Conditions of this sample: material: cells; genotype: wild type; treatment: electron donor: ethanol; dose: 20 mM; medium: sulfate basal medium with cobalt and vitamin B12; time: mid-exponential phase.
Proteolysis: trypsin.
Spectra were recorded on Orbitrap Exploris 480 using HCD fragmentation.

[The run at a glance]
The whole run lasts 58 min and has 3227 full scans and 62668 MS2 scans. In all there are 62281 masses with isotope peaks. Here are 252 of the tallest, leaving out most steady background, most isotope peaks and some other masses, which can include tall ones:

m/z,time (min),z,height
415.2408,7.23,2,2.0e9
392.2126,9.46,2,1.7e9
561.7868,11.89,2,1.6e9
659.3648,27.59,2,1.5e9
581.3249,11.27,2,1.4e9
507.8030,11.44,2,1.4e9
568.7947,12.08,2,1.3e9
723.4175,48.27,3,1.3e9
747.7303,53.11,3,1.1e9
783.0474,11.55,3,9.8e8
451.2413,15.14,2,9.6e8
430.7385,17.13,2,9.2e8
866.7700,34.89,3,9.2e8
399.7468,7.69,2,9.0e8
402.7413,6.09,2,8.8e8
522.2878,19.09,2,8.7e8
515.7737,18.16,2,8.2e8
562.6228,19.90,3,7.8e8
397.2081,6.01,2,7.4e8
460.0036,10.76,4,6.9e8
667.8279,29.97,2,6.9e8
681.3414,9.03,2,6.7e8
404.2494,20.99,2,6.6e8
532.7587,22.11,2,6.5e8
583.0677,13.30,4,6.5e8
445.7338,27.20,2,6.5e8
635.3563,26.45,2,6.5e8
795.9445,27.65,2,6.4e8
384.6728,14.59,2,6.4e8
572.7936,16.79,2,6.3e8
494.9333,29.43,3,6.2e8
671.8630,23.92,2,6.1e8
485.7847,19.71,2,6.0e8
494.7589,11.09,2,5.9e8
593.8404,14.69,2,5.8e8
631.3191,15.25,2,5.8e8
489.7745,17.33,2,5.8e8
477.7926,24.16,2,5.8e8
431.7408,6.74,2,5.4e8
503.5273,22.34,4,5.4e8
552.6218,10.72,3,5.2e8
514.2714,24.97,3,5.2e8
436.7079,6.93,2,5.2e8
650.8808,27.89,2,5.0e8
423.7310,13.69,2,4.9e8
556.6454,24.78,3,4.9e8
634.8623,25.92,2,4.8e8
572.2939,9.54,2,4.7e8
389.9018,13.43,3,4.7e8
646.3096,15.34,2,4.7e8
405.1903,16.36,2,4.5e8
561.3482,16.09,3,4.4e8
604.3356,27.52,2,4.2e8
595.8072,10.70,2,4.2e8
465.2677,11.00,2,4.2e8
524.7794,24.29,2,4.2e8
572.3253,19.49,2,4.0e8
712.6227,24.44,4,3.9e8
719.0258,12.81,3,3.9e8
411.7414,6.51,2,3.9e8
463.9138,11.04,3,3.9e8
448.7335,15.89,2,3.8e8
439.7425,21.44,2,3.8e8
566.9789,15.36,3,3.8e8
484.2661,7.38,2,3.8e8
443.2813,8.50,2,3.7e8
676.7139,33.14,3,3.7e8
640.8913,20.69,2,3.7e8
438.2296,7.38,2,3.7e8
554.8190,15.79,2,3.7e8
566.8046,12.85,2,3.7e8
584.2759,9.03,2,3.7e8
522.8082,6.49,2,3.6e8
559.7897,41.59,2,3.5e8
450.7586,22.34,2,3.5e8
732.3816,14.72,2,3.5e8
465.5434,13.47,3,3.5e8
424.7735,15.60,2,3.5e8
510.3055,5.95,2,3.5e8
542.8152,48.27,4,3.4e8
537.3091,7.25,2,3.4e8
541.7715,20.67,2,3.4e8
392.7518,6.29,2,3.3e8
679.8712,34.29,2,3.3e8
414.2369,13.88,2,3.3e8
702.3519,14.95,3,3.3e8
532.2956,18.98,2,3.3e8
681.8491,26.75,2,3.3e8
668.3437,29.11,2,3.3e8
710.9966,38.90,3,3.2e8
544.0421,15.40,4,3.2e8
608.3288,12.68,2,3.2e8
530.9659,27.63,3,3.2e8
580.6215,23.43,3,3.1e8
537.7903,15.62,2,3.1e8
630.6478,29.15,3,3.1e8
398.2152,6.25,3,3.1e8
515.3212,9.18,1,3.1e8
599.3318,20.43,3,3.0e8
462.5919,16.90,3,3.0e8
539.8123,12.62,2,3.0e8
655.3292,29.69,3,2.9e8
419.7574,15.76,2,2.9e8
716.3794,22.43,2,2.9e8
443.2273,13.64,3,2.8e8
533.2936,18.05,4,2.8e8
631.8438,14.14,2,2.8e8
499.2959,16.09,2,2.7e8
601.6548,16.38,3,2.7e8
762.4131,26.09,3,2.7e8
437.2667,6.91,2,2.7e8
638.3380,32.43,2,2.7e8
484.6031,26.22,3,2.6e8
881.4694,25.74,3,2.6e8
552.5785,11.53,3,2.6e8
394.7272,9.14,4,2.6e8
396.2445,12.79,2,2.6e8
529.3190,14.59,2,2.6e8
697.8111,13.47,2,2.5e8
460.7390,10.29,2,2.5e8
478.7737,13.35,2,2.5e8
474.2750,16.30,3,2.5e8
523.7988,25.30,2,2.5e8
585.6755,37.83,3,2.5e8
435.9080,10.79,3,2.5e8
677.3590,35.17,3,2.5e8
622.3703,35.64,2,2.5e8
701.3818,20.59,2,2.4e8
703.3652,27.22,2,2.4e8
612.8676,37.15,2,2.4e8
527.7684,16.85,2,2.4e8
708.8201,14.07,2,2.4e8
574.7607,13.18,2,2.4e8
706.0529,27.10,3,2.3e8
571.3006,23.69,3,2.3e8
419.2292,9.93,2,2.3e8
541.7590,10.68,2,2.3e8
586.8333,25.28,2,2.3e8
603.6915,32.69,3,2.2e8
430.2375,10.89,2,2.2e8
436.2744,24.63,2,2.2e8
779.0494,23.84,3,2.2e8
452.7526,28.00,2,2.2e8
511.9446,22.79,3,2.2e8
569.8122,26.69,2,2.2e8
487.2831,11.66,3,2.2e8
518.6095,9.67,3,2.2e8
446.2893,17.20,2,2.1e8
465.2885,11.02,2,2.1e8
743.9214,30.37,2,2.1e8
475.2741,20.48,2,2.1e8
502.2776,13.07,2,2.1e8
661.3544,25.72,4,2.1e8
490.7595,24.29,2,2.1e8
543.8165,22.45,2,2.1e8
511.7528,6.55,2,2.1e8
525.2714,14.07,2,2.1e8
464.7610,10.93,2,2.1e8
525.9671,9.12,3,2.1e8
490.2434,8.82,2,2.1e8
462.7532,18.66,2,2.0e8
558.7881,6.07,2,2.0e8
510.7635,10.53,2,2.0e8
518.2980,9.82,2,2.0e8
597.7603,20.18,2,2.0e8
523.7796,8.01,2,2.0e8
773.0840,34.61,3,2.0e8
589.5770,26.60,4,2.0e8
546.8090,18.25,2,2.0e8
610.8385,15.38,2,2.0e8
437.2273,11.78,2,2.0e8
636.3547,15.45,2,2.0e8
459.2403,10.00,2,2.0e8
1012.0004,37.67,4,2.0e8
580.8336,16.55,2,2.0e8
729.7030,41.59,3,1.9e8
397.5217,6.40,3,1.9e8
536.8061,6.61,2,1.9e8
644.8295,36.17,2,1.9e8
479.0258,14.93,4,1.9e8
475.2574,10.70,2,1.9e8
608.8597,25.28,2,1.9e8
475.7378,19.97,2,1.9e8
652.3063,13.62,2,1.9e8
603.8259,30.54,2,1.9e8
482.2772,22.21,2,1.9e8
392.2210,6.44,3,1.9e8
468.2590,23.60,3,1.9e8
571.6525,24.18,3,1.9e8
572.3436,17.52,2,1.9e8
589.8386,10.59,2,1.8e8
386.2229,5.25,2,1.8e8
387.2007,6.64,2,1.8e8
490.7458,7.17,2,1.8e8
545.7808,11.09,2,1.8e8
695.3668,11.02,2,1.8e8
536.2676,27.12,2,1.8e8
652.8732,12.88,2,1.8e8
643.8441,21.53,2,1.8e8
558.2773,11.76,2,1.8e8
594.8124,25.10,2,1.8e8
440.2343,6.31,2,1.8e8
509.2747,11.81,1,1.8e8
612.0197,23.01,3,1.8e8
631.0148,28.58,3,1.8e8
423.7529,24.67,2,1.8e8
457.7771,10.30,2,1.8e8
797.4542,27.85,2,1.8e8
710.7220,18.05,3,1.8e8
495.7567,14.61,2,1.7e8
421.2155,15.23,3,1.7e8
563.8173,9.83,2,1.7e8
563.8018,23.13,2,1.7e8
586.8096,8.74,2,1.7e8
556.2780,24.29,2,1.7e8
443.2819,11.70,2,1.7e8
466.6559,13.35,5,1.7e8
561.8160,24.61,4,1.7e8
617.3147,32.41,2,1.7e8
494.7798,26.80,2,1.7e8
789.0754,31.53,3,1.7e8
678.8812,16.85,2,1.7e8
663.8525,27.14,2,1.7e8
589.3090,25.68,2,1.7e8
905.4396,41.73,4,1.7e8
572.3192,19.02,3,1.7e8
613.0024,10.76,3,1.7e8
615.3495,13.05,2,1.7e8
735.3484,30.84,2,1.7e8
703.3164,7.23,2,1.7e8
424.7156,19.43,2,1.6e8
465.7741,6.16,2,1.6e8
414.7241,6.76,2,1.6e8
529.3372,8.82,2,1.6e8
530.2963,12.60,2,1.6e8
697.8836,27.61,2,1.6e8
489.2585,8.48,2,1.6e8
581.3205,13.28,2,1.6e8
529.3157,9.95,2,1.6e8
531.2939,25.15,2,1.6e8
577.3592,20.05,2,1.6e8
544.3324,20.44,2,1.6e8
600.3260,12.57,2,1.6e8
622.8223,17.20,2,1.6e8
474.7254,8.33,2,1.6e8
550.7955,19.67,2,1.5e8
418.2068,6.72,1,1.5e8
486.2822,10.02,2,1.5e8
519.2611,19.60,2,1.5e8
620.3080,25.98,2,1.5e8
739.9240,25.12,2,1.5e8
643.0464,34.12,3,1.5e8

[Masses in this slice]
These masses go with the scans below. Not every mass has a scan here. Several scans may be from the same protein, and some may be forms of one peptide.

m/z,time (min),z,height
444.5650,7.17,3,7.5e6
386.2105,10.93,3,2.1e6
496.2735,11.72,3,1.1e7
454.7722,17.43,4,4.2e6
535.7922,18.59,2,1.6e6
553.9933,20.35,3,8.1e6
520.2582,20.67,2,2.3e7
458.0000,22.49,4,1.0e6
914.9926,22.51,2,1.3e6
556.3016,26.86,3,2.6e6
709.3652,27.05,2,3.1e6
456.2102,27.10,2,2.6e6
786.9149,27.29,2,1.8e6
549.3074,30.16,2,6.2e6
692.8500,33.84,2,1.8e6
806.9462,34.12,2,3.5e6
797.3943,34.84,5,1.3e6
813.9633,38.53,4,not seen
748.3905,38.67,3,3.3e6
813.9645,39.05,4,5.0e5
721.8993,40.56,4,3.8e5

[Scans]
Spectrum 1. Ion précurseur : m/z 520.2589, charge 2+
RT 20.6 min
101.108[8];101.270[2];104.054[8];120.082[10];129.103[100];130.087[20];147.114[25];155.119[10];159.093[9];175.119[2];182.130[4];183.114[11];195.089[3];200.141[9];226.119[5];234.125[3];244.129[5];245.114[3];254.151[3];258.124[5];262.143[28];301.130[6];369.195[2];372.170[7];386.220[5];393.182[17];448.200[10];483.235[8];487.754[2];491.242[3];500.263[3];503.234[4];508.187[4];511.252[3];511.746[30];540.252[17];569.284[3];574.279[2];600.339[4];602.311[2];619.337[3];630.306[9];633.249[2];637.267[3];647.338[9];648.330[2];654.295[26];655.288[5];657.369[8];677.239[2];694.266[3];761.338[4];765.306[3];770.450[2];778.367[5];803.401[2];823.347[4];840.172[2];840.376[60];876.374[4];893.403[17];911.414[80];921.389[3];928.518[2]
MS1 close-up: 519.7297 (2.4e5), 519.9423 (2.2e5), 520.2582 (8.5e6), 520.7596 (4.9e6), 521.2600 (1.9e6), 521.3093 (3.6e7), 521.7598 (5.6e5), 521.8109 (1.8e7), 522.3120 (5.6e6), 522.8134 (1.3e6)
Proposed sequence: KAWNFMDK 99%
Protein: Disulfide bond formation protein DsbA (C3Y92_11115, A0A4P6HKT8, Solidesulfovibrio carbinolicus)
Fragment ions:
- 101.11: a1
- 104.05: M immonium
- 120.08: F immonium
- 129.10: y1-18
- 130.09: y1-17
- 147.11: y1
- 159.09: W immonium
- 182.13: b2-18
- 183.11: b2-17
- 200.14: b2
- 244.13: y2-18
- 245.11: y2-17
- 258.12: internal-AW
- 262.14: y2
- 301.13: internal-WN
- 369.20: b3-17
- 372.17: internal-AWN
- 386.22: b3
- 393.18: y3
- 448.20: internal-WNF
- 483.24: b4-17
- 500.26: b4
- 508.19: internal-NFMD
- 511.25: prec-18^2
- 511.75: prec-17^2
- 540.25: y4
- 619.34: a5
- 630.31: b5-17
- 637.27: y5-17
- 647.34: b5
- 654.30: y5
- 823.35: y6-17
- 840.38: y6
- 876.37: b7-17
- 893.40: b7
- 911.41: y7

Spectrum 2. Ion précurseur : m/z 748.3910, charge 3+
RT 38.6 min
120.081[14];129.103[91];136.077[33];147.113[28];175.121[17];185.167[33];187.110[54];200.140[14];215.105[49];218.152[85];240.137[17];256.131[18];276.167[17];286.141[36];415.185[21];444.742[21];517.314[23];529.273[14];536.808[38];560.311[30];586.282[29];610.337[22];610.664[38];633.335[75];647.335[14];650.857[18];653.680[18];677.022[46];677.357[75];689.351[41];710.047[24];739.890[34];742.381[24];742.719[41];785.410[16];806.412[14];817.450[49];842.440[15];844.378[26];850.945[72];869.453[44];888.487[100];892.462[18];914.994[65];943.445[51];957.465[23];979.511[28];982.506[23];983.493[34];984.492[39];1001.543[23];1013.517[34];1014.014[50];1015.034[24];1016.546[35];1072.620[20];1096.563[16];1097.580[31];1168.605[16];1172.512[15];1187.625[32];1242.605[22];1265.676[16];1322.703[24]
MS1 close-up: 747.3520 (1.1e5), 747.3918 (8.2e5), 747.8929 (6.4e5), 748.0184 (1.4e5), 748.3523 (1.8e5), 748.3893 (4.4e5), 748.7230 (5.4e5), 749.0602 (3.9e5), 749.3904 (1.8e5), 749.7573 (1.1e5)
Proposed sequence: DVAEKGDEVLDAIAKEVGADAK 99%
Protein: Disulfide bond formation protein DsbA (C3Y92_11115, A0A4P6HKT8, Solidesulfovibrio carbinolicus)
Fragment ions:
- 129.10: y1-18
- 147.11: y1
- 187.11: a2
- 200.14: y2-18
- 215.11: b2
- 218.15: y2
- 286.14: b3
- 415.19: b4
- 444.74: y9^2
- 536.81: y11^2
- 560.31: y6
- 586.28: b11^2
- 650.86: y13^2
- 677.02: y20^3
- 677.36: y20^3 M+1
- 689.35: y7
- 710.05: y21^3
- 742.38: prec-18^3
- 742.72: prec-17^3
- 817.45: y8
- 842.44: b16^2
- 844.38: b8
- 850.95: y17^2
- 888.49: y9
- 914.99: y18^2
- 943.45: b9
- 979.51: y19^2
- 1013.52: b20^2
- 1014.01: b20^2 M+1
- 1015.03: y20^2
- 1072.62: y11
- 1187.63: y12
- 1242.61: b12

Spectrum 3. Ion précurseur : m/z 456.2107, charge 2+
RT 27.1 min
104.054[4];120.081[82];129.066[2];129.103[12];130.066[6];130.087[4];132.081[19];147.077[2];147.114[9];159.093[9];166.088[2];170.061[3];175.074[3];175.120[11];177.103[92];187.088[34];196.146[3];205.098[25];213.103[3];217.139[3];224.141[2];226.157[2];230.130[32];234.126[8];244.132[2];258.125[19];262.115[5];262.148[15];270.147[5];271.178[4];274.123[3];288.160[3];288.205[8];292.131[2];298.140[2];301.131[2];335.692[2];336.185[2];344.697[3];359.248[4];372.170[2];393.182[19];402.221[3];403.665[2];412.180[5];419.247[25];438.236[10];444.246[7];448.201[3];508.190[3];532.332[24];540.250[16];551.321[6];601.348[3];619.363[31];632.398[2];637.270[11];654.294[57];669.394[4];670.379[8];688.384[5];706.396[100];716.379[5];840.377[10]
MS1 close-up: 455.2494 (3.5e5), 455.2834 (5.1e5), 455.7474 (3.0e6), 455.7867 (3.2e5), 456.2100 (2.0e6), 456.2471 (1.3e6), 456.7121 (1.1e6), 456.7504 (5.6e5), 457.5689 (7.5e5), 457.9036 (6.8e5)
Against scan 1, the neutral mass is about 128.10 Da lighter. Shared peaks include that scan's y1, y3, y4, y5 and y6. Shifted by that mass: scan 1's b3 to 258.13 (b2 here), b4 to 372.17 (b3 here).
Proposed sequence: AWNFMDK 99%
Protein: Disulfide bond formation protein DsbA (C3Y92_11115, A0A4P6HKT8, Solidesulfovibrio carbinolicus)
Fragment ions:
- 104.05: M immonium
- 120.08: F immonium
- 129.10: y1-18
- 130.09: y1-17
- 147.11: y1
- 159.09: W immonium
- 230.13: a2
- 244.13: y2-18
- 258.13: b2
- 262.12: y4-17^2
- 372.17: b3
- 393.18: y3
- 412.18: y6-17^2
- 448.20: internal-WNF
- 508.19: internal-NFMD
- 540.25: y4
- 637.27: y5-17
- 654.29: y5
- 840.38: y6
Probably co-isolated: GFSSLMIR (2+), giving y1 175.12, b2 205.10, y2 288.21, b3 292.13, y3 419.25, y4 532.33, y5 619.36, y6 706.40

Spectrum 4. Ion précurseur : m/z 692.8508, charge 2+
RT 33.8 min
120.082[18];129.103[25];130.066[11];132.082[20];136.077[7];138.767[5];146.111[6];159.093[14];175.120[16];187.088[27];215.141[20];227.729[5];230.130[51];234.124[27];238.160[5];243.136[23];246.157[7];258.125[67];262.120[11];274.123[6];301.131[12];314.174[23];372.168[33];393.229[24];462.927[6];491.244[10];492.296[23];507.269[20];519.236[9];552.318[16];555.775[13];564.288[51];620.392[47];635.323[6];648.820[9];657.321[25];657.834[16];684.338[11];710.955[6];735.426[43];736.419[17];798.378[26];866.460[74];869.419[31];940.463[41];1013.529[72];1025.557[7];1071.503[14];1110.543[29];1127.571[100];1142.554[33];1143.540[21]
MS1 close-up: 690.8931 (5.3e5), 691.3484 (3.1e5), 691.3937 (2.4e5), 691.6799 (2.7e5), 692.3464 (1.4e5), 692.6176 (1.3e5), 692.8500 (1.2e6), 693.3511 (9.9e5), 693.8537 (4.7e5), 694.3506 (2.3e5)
Against scan 3, the neutral mass is about 473.28 Da heavier. The peaks in common include scan 3's b2 and b3. Shifted by that mass: scan 3's y1 to 620.39 (y5 here), y3 to 866.46 (y7 here), y4 to 1013.53 (y8 here), y5 to 1127.57 (y9 here).
Proposed sequence: AWNFMDKVFAR 99%
Protein: Disulfide bond formation protein DsbA (C3Y92_11115, A0A4P6HKT8, Solidesulfovibrio carbinolicus)
Fragment ions:
- 120.08: F immonium
- 159.09: W immonium
- 175.12: y1
- 230.13: a2
- 234.12: internal-NF-28
- 246.16: y2
- 258.13: b2
- 262.12: internal-NF
- 301.13: internal-WN
- 372.17: b3
- 393.23: y3
- 491.24: a4
- 492.30: y4
- 507.27: y8^2
- 519.24: b4
- 555.78: y9-17^2
- 564.29: y9^2
- 620.39: y5
- 648.82: y10-17^2
- 684.34: prec-17^2
- 735.43: y6
- 866.46: y7
- 1013.53: y8
- 1110.54: y9-17
- 1127.57: y9

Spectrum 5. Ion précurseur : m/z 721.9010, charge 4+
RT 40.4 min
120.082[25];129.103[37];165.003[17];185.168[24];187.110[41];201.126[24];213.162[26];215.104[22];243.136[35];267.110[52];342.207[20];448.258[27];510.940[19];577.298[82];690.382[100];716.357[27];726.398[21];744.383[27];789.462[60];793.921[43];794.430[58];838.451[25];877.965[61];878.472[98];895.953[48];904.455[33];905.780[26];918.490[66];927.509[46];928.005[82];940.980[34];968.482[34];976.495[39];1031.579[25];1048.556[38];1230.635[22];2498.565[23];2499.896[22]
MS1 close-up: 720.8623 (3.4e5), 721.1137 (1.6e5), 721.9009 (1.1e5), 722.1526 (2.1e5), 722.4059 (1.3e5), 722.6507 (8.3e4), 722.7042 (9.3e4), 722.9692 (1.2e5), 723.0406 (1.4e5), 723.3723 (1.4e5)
Proposed sequence: EHPEIVVEAIRQQGPAVLEVIETTAR 90%
Protein: Disulfide bond formation protein DsbA (C3Y92_11115, A0A4P6HKT8, Solidesulfovibrio carbinolicus)
Fragment ions:
- 267.11: b2
- 342.21: internal-EIV
- 448.26: y4
- 577.30: y5
- 690.38: y6
- 789.46: y7
- 793.92: b14^2
- 877.97: b16^2
- 878.47: b16^2 M+1
- 918.49: y8
- 927.51: b17^2
- 928.01: b17^2 M+1
- 1031.58: y9
- 1048.56: b19^2

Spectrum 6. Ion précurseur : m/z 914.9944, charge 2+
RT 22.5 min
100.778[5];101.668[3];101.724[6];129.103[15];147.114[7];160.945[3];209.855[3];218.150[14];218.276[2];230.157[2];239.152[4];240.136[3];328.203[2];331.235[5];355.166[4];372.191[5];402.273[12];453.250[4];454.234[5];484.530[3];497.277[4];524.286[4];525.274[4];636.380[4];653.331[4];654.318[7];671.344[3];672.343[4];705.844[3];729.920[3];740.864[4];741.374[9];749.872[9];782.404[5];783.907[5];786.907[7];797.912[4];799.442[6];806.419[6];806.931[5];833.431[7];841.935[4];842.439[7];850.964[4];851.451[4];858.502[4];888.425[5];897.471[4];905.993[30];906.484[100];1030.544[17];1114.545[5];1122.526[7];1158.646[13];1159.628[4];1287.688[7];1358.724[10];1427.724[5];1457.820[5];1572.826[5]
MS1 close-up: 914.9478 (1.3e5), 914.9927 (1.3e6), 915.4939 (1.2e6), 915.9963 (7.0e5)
Proposed sequence: QKDVAEKGDEVLDAIAK 99%
Protein: Disulfide bond formation protein DsbA (C3Y92_11115, A0A4P6HKT8, Solidesulfovibrio carbinolicus)
Fragment ions:
- 129.10: y1-18
- 147.11: y1
- 218.15: y2
- 239.15: b2-18
- 240.14: b2-17
- 331.24: y3
- 355.17: b3-17
- 372.19: b3
- 402.27: y4
- 453.25: b4-18
- 454.23: b4-17
- 524.29: b5-18
- 525.27: b5-17
- 653.33: b6-18
- 654.32: b6-17
- 671.34: b6
- 705.84: b13-17^2
- 740.86: b14-18^2
- 741.37: b14-17^2
- 749.87: b14^2
- 782.40: b7-17
- 786.91: y15^2
- 797.91: b15-17^2
- 799.44: b7
- 806.42: b15^2
- 833.43: b16-17^2
- 841.94: b16^2
- 842.44: y16-17^2
- 850.96: y16^2
- 858.50: y8
- 905.99: prec-18^2
- 906.48: prec-17^2
- 1030.54: y10
- 1158.65: y11
- 1287.69: y12
- 1358.72: y13
- 1427.72: b13
- 1572.83: y15

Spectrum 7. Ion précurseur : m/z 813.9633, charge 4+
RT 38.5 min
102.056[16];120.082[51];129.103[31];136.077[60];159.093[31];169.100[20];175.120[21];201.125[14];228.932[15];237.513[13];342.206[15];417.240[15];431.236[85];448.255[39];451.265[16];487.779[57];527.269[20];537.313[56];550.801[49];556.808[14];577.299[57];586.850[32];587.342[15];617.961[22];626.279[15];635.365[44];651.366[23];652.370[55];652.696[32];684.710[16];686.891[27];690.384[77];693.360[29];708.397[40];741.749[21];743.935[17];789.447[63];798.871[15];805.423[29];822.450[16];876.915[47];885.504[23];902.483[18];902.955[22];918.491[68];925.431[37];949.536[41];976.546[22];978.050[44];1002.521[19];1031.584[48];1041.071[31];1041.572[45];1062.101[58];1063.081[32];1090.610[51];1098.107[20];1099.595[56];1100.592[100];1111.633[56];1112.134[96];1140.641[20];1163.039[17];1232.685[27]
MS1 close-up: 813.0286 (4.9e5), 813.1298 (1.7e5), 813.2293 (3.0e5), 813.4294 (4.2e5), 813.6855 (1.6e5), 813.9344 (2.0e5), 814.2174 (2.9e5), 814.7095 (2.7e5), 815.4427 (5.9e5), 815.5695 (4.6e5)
Relative to scan 5, this peptide measures about 368.25 Da heavier. Shared peaks include that scan's y4, y5, y6, y7, y8 and y9. Shifted by that mass, divided by the ion's charge: scan 5's b2 to 635.37 (b5 here), b14^2 to 978.05 (b17^2 here), b16^2 to 1062.10 (b19^2 here), b17^2 to 1111.63 (b20^2 here), b19^2 to 1232.69 (b22^2 here).
Proposed sequence: VLREHPEIVVEAIRQQGPAVLEVIETTAR 99%
Protein: Disulfide bond formation protein DsbA (C3Y92_11115, A0A4P6HKT8, Solidesulfovibrio carbinolicus)
Fragment ions:
- 102.06: E immonium
- 169.10: internal-PA
- 175.12: y1
- 342.21: internal-EIV
- 431.24: b7^2
- 448.26: y4
- 487.78: b8^2
- 537.31: b9^2
- 577.30: y5
- 586.85: b10^2
- 635.37: b5
- 651.37: b11^2
- 652.37: b17^3
- 684.71: b18^3
- 686.89: b12^2
- 690.38: y6
- 708.40: b19^3
- 789.45: y7
- 885.50: b15^2
- 918.49: y8
- 949.54: b16^2
- 976.55: y18^2
- 978.05: b17^2
- 1031.58: y9
- 1041.07: y19^2
- 1041.57: y19^2 M+1
- 1062.10: b19^2
- 1090.61: y20^2
- 1111.63: b20^2
- 1112.13: b20^2 M+1
- 1232.69: b22^2

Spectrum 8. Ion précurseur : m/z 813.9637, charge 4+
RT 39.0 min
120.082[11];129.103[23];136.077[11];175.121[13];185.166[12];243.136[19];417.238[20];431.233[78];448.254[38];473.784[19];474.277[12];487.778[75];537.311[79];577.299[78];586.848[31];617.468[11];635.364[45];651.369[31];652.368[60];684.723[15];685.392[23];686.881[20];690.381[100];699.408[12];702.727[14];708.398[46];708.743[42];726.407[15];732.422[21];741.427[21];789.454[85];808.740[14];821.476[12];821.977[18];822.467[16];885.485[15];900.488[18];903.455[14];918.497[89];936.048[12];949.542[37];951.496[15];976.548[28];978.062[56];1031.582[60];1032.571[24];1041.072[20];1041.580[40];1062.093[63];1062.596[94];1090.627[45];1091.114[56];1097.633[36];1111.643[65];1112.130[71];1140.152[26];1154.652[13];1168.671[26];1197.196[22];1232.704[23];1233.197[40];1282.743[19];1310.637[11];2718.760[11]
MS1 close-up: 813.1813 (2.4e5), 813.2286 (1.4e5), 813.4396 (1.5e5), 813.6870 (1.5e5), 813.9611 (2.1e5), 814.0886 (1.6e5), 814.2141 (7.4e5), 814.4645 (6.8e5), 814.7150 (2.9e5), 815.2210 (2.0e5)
Same precursor as scan 7 and at about the same time. Recurring here: scan 7's y5, y6, y7, y8, y9, y18^2, y19^2 and y20^2.
Proposed sequence: VLREHPEIVVEAIRQQGPAVLEVIETTAR 99%
Protein: Disulfide bond formation protein DsbA (C3Y92_11115, A0A4P6HKT8, Solidesulfovibrio carbinolicus)
Fragment ions:
- 175.12: y1
- 185.17: a2
- 243.14: internal-EI
- 431.23: b7^2
- 448.25: y4
- 487.78: b8^2
- 537.31: b9^2
- 577.30: y5
- 586.85: b10^2
- 635.36: b5
- 651.37: b11^2
- 652.37: b17^3
- 684.72: b18^3
- 686.88: b12^2
- 690.38: y6
- 708.40: b19^3
- 732.42: b6
- 741.43: b20^3
- 789.45: y7
- 821.48: b14^2
- 821.98: b14^2 M+1
- 900.49: y8-18
- 918.50: y8
- 949.54: b16^2
- 976.55: y18^2
- 978.06: b17^2
- 1031.58: y9
- 1032.57: y19-17^2
- 1041.07: y19^2
- 1041.58: y19^2 M+1
- 1062.09: b19^2
- 1062.60: b19^2 M+1
- 1090.63: y20^2
- 1111.64: b20^2
- 1140.15: y21^2
- 1154.65: b10-18
- 1232.70: b22^2
- 1233.20: b22^2 M+1

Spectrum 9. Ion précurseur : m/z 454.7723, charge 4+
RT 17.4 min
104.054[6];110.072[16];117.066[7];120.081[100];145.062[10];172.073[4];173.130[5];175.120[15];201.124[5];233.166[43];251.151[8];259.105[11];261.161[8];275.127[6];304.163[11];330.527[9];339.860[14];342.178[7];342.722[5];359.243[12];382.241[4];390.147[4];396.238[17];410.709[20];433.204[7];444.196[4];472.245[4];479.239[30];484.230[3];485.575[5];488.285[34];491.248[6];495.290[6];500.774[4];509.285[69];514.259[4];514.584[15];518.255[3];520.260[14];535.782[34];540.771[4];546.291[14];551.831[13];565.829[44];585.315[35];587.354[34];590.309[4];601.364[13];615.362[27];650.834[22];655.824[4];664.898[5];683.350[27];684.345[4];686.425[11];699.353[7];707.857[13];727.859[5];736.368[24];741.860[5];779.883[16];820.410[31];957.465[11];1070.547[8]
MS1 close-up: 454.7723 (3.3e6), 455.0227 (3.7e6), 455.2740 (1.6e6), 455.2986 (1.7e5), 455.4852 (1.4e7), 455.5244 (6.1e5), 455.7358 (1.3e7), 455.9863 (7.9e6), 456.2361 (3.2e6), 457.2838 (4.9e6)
Proposed sequence: RVLREHPEIVVEAIR 99%
Protein: Disulfide bond formation protein DsbA (C3Y92_11115, A0A4P6HKT8, Solidesulfovibrio carbinolicus)
Fragment ions:
- 110.07: H immonium
- 120.08: b2-17^2
- 175.12: y1
- 339.86: b8^3
- 359.24: y3
- 396.24: b6^2
- 488.29: y4
- 500.77: b8-17^2
- 509.29: b8^2
- 565.83: b9^2
- 587.35: y5
- 615.36: b10^2
- 664.90: b11^2
- 686.43: y6
Probably co-isolated: FLSGNMVLHHHLEER (4+), giving b2 261.16, y2 304.16, y3 433.20, y4 546.29, y5 683.35, y6 820.41, y7 957.47

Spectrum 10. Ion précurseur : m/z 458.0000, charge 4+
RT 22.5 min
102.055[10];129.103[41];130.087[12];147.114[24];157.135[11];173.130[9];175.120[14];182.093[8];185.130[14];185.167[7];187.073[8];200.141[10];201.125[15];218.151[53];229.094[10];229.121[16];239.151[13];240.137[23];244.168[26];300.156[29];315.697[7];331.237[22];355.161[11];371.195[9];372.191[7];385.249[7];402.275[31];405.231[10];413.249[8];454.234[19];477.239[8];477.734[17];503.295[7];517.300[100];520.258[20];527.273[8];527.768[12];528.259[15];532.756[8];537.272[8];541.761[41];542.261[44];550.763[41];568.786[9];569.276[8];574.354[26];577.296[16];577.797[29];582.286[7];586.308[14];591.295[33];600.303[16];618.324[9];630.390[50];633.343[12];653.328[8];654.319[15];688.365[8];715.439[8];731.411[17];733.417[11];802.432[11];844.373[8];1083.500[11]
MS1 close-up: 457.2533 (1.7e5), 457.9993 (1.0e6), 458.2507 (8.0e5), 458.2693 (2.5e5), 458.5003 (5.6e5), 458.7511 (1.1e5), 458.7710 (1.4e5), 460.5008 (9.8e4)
The same neutral mass as scan 6, in a different charge state and at about the same time. Recurring here: that scan's b3, y1, y2, y3 and y4.
Proposed sequence: QKDVAEKGDEVLDAIAK 99%
Protein: Disulfide bond formation protein DsbA (C3Y92_11115, A0A4P6HKT8, Solidesulfovibrio carbinolicus)
Fragment ions:
- 102.06: E immonium
- 129.10: y1-18
- 130.09: y1-17
- 147.11: y1
- 157.14: internal-AI-28
- 185.13: internal-AI
- 187.07: internal-DA
- 200.14: y2-18
- 201.13: y2-17
- 218.15: y2
- 229.12: internal-EV
- 239.15: b2-18
- 240.14: b2-17
- 300.16: internal-VAE
- 315.70: y6^2
- 331.24: y3
- 355.16: b3-17
- 371.20: internal-DAIA
- 372.19: b3
- 385.25: y4-17
- 402.28: y4
- 454.23: b4-17
- 477.24: b9-18^2
- 477.73: b9-17^2
- 517.30: y5
- 541.76: b10-18^2
- 542.26: b10-17^2
- 550.76: b10^2
- 591.30: b11-18^2
- 600.30: b11^2
- 630.39: y6
- 653.33: b6-18
- 654.32: b6-17
- 1083.50: b10-17

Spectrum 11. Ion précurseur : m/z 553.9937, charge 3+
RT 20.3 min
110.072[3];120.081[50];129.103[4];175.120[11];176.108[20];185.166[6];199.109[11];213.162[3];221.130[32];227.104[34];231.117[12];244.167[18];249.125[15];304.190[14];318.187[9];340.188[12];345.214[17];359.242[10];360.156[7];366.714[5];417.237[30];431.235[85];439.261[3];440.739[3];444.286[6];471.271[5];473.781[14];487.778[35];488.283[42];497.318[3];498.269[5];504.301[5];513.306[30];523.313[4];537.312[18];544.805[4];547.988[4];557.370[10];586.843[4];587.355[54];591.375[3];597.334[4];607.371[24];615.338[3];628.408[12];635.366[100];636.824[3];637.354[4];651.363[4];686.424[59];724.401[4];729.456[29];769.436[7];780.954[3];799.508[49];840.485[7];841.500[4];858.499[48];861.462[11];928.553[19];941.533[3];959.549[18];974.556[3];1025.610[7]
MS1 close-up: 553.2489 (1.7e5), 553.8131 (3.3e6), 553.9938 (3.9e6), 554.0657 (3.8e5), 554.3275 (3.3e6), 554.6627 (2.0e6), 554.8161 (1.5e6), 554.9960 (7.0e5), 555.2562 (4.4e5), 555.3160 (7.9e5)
Compared with scan 9, the neutral mass is about 156.10 Da lighter. Recurring here: scan 9's y1, y3, y4, y5 and y6. Moved by the same mass, divided by the ion's charge: that scan's b6^2 to 318.19 (b5^2 here), b8^2 to 431.24 (b7^2 here), b9^2 to 487.78 (b8^2 here), b10^2 to 537.31 (b9^2 here), b11^2 to 586.84 (b10^2 here).
Proposed sequence: VLREHPEIVVEAIR 99%
Protein: Disulfide bond formation protein DsbA (C3Y92_11115, A0A4P6HKT8, Solidesulfovibrio carbinolicus)
Fragment ions:
- 110.07: H immonium
- 175.12: y1
- 185.17: a2
- 199.11: internal-PE-28
- 213.16: b2
- 227.10: internal-PE
- 318.19: b5^2
- 340.19: internal-PEI
- 359.24: y3
- 366.71: b6^2
- 431.24: b7^2
- 439.26: internal-PEIV
- 487.78: b8^2
- 488.28: y4
- 504.30: y9-18^2
- 513.31: y9^2
- 537.31: b9^2
- 547.99: prec-18^3
- 586.84: b10^2
- 587.36: y5
- 607.37: a5
- 635.37: b5
- 637.35: y11-18^2
- 651.36: b11^2
- 686.42: y6
- 780.95: y13^2
- 799.51: y7
- 861.46: b7
- 928.55: y8
- 974.56: b8
- 1025.61: y9

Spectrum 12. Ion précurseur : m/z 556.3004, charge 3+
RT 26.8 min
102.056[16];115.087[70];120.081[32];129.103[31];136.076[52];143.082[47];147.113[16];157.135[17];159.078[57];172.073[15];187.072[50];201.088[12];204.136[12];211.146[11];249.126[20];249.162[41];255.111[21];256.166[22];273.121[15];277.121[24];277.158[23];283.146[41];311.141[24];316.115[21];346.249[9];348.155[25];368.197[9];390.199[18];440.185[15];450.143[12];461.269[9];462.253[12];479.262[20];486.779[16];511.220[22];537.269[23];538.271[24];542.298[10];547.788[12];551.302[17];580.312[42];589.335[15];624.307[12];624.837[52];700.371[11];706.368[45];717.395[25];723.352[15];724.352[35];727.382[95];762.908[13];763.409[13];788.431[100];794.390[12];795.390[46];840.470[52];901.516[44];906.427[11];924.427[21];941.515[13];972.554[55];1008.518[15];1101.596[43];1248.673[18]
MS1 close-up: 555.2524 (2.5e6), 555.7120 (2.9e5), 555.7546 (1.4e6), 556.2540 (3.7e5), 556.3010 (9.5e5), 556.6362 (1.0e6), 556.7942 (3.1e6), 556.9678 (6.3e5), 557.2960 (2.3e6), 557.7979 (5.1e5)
Proposed sequence: AALYFEAIAQQDAKK 99%
Protein: Disulfide bond formation protein DsbA (C3Y92_11115, A0A4P6HKT8, Solidesulfovibrio carbinolicus)
Fragment ions:
- 102.06: E immonium
- 115.09: a2
- 120.08: F immonium
- 129.10: y1-18
- 136.08: Y immonium
- 143.08: b2
- 147.11: y1
- 159.08: internal-DA-28
- 187.07: internal-DA
- 201.09: internal-EA
- 249.13: internal-FE-28
- 249.16: internal-LY-28
- 256.17: b3
- 277.12: internal-FE
- 277.16: internal-LY
- 283.15: internal-YF-28
- 311.14: internal-YF
- 346.25: y3
- 348.16: internal-FEA
- 440.19: internal-YFE
- 461.27: y4
- 486.78: y9^2
- 511.22: internal-YFEA
- 542.30: y10-18^2
- 551.30: y10^2
- 589.34: y5
- 624.84: y11^2
- 700.37: y6-17
- 706.37: y12^2
- 717.40: y6
- 762.91: y13^2
- 763.41: y13^2 M+1
- 788.43: y7
- 901.52: y8
- 972.55: y9
- 1101.60: y10
- 1248.67: y11
Probably co-isolated: NGTLFTFQGK (2+), giving b2 172.07, y2 204.14, b3 273.12, y4 479.26, y5 580.31, y6 727.38, y7 840.47, y8 941.52

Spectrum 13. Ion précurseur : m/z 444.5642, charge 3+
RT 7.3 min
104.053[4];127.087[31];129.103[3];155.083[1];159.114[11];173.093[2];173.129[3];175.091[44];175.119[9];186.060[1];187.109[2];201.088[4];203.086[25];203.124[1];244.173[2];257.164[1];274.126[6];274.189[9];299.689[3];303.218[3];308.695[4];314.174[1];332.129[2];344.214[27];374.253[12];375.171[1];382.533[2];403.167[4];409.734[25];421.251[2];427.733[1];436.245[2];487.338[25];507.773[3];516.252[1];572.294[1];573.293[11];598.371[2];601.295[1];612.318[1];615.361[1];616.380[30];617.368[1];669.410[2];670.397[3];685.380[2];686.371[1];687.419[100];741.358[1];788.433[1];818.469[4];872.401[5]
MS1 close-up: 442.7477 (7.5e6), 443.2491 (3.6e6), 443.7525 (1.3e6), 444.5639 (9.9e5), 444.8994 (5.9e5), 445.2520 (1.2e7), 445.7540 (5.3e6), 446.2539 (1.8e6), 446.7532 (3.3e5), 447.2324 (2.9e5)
Proposed sequence: SVMEKRPDDVR 90%
Protein: Disulfide bond formation protein DsbA (C3Y92_11115, A0A4P6HKT8, Solidesulfovibrio carbinolicus)
Fragment ions:
- 104.05: M immonium
- 159.11: a2
- 175.12: y1
- 187.11: b2
- 257.16: y2-17
- 274.19: y2
- 382.53: y9^3
- 507.77: y8^2
- 573.29: y9^2
- 601.30: y5
Probably co-isolated: AMAEIAKR (2+), giving b2 203.09, b3 274.13, y2 303.22, y3 374.25, b4 403.17, y4 487.34, b5 516.25, y5 616.38, y6 687.42

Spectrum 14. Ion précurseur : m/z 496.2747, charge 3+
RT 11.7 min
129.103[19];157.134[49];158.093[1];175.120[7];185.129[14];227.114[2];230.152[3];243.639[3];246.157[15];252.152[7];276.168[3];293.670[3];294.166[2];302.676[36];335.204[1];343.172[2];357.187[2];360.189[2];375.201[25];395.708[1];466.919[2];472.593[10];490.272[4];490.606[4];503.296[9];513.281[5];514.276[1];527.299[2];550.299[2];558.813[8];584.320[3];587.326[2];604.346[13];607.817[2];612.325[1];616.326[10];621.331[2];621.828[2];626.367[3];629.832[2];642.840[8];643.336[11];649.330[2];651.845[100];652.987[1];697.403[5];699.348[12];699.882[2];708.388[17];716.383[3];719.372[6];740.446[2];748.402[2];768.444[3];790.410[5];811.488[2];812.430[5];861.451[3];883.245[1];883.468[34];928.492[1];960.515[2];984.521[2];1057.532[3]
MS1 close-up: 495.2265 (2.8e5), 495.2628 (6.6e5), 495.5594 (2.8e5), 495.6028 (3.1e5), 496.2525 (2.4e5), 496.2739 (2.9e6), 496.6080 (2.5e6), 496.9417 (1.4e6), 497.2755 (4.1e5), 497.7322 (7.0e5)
Proposed sequence: ALADRVAADTKEAR 99%
Protein: Disulfide bond formation protein DsbA (C3Y92_11115, A0A4P6HKT8, Solidesulfovibrio carbinolicus)
Fragment ions:
- 157.13: a2
- 158.09: y1-17
- 175.12: y1
- 185.13: b2
- 230.15: internal-TK
- 243.64: y4-17^2
- 246.16: y2
- 252.15: y4^2
- 293.67: y5-18^2
- 294.17: y5-17^2
- 302.68: y5^2
- 343.17: internal-ADR
- 357.19: y3-18
- 360.19: y6^2
- 375.20: y3
- 395.71: y7^2
- 472.59: y13^3
- 490.27: prec-18^3
- 490.61: prec-18^3 M+1
- 503.30: y4
- 527.30: b5
- 550.30: y10-17^2
- 558.81: y10^2
- 604.35: y5
- 607.82: y11-17^2
- 612.33: b12-18^2
- 616.33: y11^2
- 621.33: b12^2
- 621.83: b12^2 M+1
- 626.37: b6
- 642.84: y12-18^2
- 643.34: y12-17^2
- 651.85: y12^2
- 697.40: b7
- 708.39: y13^2
- 719.37: y6
- 740.45: a8
- 768.44: b8
- 790.41: y7
- 861.45: y8
- 883.47: b9
- 960.52: y9
- 984.52: b10

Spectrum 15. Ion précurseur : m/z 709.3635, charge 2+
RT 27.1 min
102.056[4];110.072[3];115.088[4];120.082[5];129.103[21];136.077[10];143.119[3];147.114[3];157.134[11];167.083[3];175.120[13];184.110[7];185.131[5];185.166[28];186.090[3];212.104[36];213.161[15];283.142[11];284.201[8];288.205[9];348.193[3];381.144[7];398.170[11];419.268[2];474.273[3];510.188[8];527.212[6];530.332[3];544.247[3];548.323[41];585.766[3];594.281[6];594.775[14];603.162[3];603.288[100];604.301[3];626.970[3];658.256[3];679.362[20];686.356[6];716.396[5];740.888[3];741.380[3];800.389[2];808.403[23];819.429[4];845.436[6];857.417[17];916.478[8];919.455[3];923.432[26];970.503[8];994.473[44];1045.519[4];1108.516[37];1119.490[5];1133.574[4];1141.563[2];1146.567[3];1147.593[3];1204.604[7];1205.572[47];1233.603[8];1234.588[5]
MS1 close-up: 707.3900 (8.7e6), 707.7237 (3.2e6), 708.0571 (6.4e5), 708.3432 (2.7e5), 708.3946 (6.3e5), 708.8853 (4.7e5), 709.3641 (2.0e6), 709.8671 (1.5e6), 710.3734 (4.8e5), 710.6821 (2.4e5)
Proposed sequence: LVPNADEMPLYR 98%
Protein: Pilus assembly protein PilZ (C3Y92_10685, A0A4P6HQS2, Solidesulfovibrio carbinolicus)
Fragment ions:
- 102.06: E immonium
- 136.08: Y immonium
- 175.12: y1
- 184.11: internal-PN-28
- 185.17: a2
- 186.09: internal-NA
- 212.10: internal-PN
- 213.16: b2
- 283.14: internal-PNA
- 398.17: internal-PNAD
- 527.21: internal-PNADE
- 548.32: y4
- 594.28: y10-18^2
- 594.78: y10-17^2
- 603.29: y10^2
- 658.26: internal-PNADEM
- 679.36: y5
- 808.40: y6
- 923.43: y7
- 994.47: y8
- 1108.52: y9
- 1205.57: y10

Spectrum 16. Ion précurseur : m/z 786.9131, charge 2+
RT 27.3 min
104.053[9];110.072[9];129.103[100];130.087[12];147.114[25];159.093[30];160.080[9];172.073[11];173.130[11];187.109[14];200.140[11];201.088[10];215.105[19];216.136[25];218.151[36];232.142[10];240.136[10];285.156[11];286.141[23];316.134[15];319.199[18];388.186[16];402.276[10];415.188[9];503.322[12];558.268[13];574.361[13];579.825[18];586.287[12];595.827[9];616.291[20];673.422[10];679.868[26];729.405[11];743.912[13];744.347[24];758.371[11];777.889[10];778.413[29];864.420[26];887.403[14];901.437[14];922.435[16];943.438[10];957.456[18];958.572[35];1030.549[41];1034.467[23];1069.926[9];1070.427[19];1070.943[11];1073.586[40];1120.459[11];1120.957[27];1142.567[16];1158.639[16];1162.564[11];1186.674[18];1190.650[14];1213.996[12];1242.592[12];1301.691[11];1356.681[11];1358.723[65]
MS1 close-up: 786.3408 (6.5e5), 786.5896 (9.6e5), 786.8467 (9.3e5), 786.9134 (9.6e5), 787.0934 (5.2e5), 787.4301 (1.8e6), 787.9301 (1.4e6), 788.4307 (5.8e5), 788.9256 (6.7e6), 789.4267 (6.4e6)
Compared with scan 10, this peptide measures about 256.16 Da lighter. Recurring here: scan 10's y1, y2 and y4.
Proposed sequence: DVAEKGDEVLDAIAK 99%
Protein: Disulfide bond formation protein DsbA (C3Y92_11115, A0A4P6HKT8, Solidesulfovibrio carbinolicus)
Fragment ions:
- 129.10: y1-18
- 130.09: y1-17
- 147.11: y1
- 187.11: a2
- 200.14: y2-18
- 215.11: b2
- 218.15: y2
- 286.14: b3
- 402.28: y4
- 415.19: b4
- 579.83: y11^2
- 586.29: b11^2
- 679.87: y13^2
- 729.41: y14^2
- 943.44: b9
- 1030.55: y10
- 1158.64: y11
- 1242.59: b12
- 1358.72: y13

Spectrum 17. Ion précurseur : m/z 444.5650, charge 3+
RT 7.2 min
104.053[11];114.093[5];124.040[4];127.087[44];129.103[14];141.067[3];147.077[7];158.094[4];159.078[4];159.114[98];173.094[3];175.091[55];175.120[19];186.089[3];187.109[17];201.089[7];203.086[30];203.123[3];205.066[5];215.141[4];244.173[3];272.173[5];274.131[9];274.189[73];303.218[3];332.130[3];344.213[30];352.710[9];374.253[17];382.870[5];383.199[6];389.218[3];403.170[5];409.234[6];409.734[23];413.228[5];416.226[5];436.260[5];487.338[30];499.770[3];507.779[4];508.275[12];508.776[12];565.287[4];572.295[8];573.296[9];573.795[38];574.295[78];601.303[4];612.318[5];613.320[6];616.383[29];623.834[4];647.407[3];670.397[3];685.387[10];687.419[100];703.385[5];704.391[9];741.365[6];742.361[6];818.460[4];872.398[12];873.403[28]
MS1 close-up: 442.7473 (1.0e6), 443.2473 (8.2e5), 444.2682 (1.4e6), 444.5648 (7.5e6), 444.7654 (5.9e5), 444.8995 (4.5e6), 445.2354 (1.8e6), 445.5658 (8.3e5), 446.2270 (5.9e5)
Same precursor as scan 13 and at about the same time. The peaks in common include that scan's b2, y1, y2, y5, y8^2 and y9^2.
Proposed sequence: SVMEKRPDDVR 99%
Protein: Disulfide bond formation protein DsbA (C3Y92_11115, A0A4P6HKT8, Solidesulfovibrio carbinolicus)
Fragment ions:
- 104.05: M immonium
- 158.09: y1-17
- 159.11: a2
- 175.12: y1
- 187.11: b2
- 274.19: y2
- 389.22: y3
- 507.78: y8^2
- 573.30: y9^2
- 601.30: y5
Probably co-isolated: AMAEIAKR (2+), giving b2 203.09, y2 303.22, y3 374.25, b4 403.17, y4 487.34, y5 616.38, y6 687.42, y7 818.46

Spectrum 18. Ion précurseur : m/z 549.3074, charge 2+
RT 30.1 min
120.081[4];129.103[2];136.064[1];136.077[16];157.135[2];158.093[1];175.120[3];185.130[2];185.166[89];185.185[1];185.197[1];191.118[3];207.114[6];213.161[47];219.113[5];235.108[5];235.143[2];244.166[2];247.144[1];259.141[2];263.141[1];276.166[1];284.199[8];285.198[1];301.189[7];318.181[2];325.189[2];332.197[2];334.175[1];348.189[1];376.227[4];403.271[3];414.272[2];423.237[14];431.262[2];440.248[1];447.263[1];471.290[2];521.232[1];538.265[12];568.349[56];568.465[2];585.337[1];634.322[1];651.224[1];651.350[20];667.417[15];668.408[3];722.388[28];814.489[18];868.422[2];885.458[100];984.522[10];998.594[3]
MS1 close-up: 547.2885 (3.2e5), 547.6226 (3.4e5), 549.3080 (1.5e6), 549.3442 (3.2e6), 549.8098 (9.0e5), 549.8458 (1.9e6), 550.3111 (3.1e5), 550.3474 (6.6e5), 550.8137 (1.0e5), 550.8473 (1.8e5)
Proposed sequence: IVYALDFTR 99%
Protein: Pilus assembly protein PilZ (C3Y92_10685, A0A4P6HQS2, Solidesulfovibrio carbinolicus)
Fragment ions:
- 120.08: F immonium
- 136.08: Y immonium
- 157.14: internal-AL-28
- 158.09: y1-17
- 175.12: y1
- 185.13: internal-AL
- 185.17: a2
- 207.11: internal-YA-28
- 213.16: b2
- 235.11: internal-YA
- 259.14: y2-17
- 263.14: internal-VY
- 276.17: y2
- 376.23: b3
- 423.24: y3
- 447.26: b4
- 538.27: y4
- 634.32: y5-17
- 651.35: y5
- 722.39: y6
- 868.42: y7-17
- 885.46: y7
- 984.52: y8
Probably co-isolated: VLAFVPGIGPK (2+), giving y2 244.17, b3 284.20, y3 301.19, y4 414.27, y6 568.35, y7 667.42, y8 814.49

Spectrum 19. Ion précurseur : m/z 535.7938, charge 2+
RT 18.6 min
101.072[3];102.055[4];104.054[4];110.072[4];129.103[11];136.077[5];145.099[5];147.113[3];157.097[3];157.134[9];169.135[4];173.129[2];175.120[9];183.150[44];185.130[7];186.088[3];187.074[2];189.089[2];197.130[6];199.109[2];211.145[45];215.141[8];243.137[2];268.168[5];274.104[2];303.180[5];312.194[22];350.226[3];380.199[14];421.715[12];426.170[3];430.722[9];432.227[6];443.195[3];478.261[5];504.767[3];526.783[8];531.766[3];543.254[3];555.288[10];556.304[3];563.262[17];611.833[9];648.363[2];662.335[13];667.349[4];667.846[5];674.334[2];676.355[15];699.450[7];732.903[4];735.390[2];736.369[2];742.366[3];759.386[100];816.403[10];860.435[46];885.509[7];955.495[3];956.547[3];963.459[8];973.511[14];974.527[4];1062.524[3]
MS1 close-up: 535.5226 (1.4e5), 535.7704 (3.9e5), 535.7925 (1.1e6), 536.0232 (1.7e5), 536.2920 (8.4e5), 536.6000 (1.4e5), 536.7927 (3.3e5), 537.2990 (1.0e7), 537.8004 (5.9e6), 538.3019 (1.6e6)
Proposed sequence: PLTPVMEAGR 90%
Protein: Disulfide bond formation protein DsbA (C3Y92_11115, A0A4P6HKT8, Solidesulfovibrio carbinolicus)
Fragment ions:
- 102.06: E immonium
- 104.05: M immonium
- 169.14: internal-PV-28
- 175.12: y1
- 183.15: a2
- 197.13: internal-PV
- 199.11: internal-TP
- 211.15: b2
- 215.14: internal-LT
- 303.18: y3
- 312.19: b3
- 380.20: y7^2
- 421.72: y8-18^2
- 430.72: y8^2
- 432.23: y4
- 478.26: y9-18^2
- 526.78: prec-18^2
- 563.26: y5
- 662.34: y6
- 742.37: y7-17
- 759.39: y7
- 860.44: y8
- 973.51: y9

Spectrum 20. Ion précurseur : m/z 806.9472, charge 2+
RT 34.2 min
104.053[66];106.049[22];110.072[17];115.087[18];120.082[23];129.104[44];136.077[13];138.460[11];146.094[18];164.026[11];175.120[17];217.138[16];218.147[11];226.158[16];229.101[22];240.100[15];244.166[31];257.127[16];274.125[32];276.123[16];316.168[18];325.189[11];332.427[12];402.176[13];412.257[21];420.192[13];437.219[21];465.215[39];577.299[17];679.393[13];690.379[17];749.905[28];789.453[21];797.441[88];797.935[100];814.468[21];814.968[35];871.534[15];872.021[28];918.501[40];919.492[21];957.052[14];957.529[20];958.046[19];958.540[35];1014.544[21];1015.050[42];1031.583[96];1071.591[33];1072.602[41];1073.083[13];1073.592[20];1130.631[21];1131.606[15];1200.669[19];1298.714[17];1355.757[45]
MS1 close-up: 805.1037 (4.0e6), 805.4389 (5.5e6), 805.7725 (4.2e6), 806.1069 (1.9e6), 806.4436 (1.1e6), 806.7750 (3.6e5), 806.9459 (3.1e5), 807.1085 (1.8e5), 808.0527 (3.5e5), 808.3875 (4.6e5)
Proposed sequence: QQGPAVLEVIETTAR picked at isotope +1 99%
Protein: Disulfide bond formation protein DsbA (C3Y92_11115, A0A4P6HKT8, Solidesulfovibrio carbinolicus)
Fragment ions:
- 175.12: y1
- 240.10: b2-17
- 257.13: b2
- 325.19: internal-GPAV
- 465.22: b5-17
- 577.30: y5
- 690.38: y6
- 789.45: y7
- 797.44: prec-18^2
- 797.94: prec-17^2
- 918.50: y8
- 1014.54: y9-17
- 1031.58: y9
- 1130.63: y10
- 1298.71: y12
- 1355.76: y13

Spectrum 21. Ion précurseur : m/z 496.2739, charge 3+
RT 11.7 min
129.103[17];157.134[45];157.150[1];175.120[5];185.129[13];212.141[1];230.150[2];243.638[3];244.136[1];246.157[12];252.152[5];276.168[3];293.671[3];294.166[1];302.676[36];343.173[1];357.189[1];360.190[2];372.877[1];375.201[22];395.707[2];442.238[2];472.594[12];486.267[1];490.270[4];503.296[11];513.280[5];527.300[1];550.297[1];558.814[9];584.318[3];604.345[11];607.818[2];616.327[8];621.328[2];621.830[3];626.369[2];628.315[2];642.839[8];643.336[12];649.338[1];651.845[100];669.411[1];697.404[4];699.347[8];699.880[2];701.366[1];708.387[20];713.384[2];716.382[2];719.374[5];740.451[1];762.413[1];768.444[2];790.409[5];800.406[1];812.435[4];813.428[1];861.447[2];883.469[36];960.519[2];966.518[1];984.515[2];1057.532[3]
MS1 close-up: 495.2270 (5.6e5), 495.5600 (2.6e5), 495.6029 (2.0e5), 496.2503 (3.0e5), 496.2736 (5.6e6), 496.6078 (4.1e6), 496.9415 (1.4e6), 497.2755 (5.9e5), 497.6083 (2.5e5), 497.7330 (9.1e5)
The same precursor as scan 14 and at about the same time. The peaks in common include scan 14's y7^2, y8, y9, y10^2, y11^2, y12^2, y13^2 and y13^3.
Proposed sequence: ALADRVAADTKEAR 99%
Protein: Disulfide bond formation protein DsbA (C3Y92_11115, A0A4P6HKT8, Solidesulfovibrio carbinolicus)
Fragment ions:
- 157.13: a2
- 175.12: y1
- 185.13: b2
- 212.14: internal-TK-18
- 230.15: internal-TK
- 243.64: y4-17^2
- 246.16: y2
- 252.15: y4^2
- 293.67: y5-18^2
- 294.17: y5-17^2
- 302.68: y5^2
- 343.17: internal-ADR
- 357.19: y3-18
- 360.19: y6^2
- 375.20: y3
- 395.71: y7^2
- 442.24: b9^2
- 472.59: y13^3
- 486.27: y4-17
- 490.27: prec-18^3
- 503.30: y4
- 527.30: b5
- 550.30: y10-17^2
- 558.81: y10^2
- 604.35: y5
- 607.82: y11-17^2
- 616.33: y11^2
- 621.33: b12^2
- 621.83: b12^2 M+1
- 626.37: b6
- 642.84: y12-18^2
- 643.34: y12-17^2
- 651.85: y12^2
- 669.41: a7
- 697.40: b7
- 699.88: y13-17^2
- 701.37: y6-18
- 708.39: y13^2
- 719.37: y6
- 740.45: a8
- 768.44: b8
- 790.41: y7
- 861.45: y8
- 883.47: b9
- 960.52: y9
- 984.52: b10

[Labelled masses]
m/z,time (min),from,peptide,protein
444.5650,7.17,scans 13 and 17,SVMEKRPDDVR,Disulfide bond formation protein DsbA (A0A4P6HKT8)
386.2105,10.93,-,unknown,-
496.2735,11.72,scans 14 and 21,ALADRVAADTKEAR,Disulfide bond formation protein DsbA (A0A4P6HKT8)
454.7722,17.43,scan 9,RVLREHPEIVVEAIR,Disulfide bond formation protein DsbA (A0A4P6HKT8)
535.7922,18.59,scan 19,PLTPVMEAGR,Disulfide bond formation protein DsbA (A0A4P6HKT8)
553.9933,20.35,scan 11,VLREHPEIVVEAIR,Disulfide bond formation protein DsbA (A0A4P6HKT8)
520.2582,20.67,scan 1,KAWNFMDK,Disulfide bond formation protein DsbA (A0A4P6HKT8)
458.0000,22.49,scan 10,QKDVAEKGDEVLDAIAK,Disulfide bond formation protein DsbA (A0A4P6HKT8)
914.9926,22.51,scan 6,QKDVAEKGDEVLDAIAK,Disulfide bond formation protein DsbA (A0A4P6HKT8)
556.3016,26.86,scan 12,AALYFEAIAQQDAKK,Disulfide bond formation protein DsbA (A0A4P6HKT8)
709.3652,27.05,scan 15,LVPNADEMPLYR,Pilus assembly protein PilZ (A0A4P6HQS2)
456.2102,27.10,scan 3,AWNFMDK,Disulfide bond formation protein DsbA (A0A4P6HKT8)
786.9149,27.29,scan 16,DVAEKGDEVLDAIAK,Disulfide bond formation protein DsbA (A0A4P6HKT8)
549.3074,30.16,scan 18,IVYALDFTR,Pilus assembly protein PilZ (A0A4P6HQS2)
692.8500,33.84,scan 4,AWNFMDKVFAR,Disulfide bond formation protein DsbA (A0A4P6HKT8)
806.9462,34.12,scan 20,QQGPAVLEVIETTAR picked at isotope +1,Disulfide bond formation protein DsbA (A0A4P6HKT8)
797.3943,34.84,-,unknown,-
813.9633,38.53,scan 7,VLREHPEIVVEAIRQQGPAVLEVIETTAR,Disulfide bond formation protein DsbA (A0A4P6HKT8)
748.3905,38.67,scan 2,DVAEKGDEVLDAIAKEVGADAK,Disulfide bond formation protein DsbA (A0A4P6HKT8)
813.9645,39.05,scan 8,VLREHPEIVVEAIRQQGPAVLEVIETTAR,Disulfide bond formation protein DsbA (A0A4P6HKT8)
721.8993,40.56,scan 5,EHPEIVVEAIRQQGPAVLEVIETTAR,Disulfide bond formation protein DsbA (A0A4P6HKT8)

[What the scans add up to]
- Scans 1, 2, 3, 4, 5, 6, 7, 8, 9, 10, 11, 12, 13, 14, 16, 17, 19, 20 and 21: 15 peptides of Disulfide bond formation protein DsbA (C3Y92_11115, A0A4P6HKT8, Solidesulfovibrio carbinolicus). These scans cover residues 31-60, 78-87, 119-129, 144-193 and 203-216 of its 259 residues.
- Scans 15 and 18: 2 peptides of Pilus assembly protein PilZ (C3Y92_10685, A0A4P6HQS2, Solidesulfovibrio carbinolicus). These scans cover residues 20-31 and 139-147 of its 174 residues.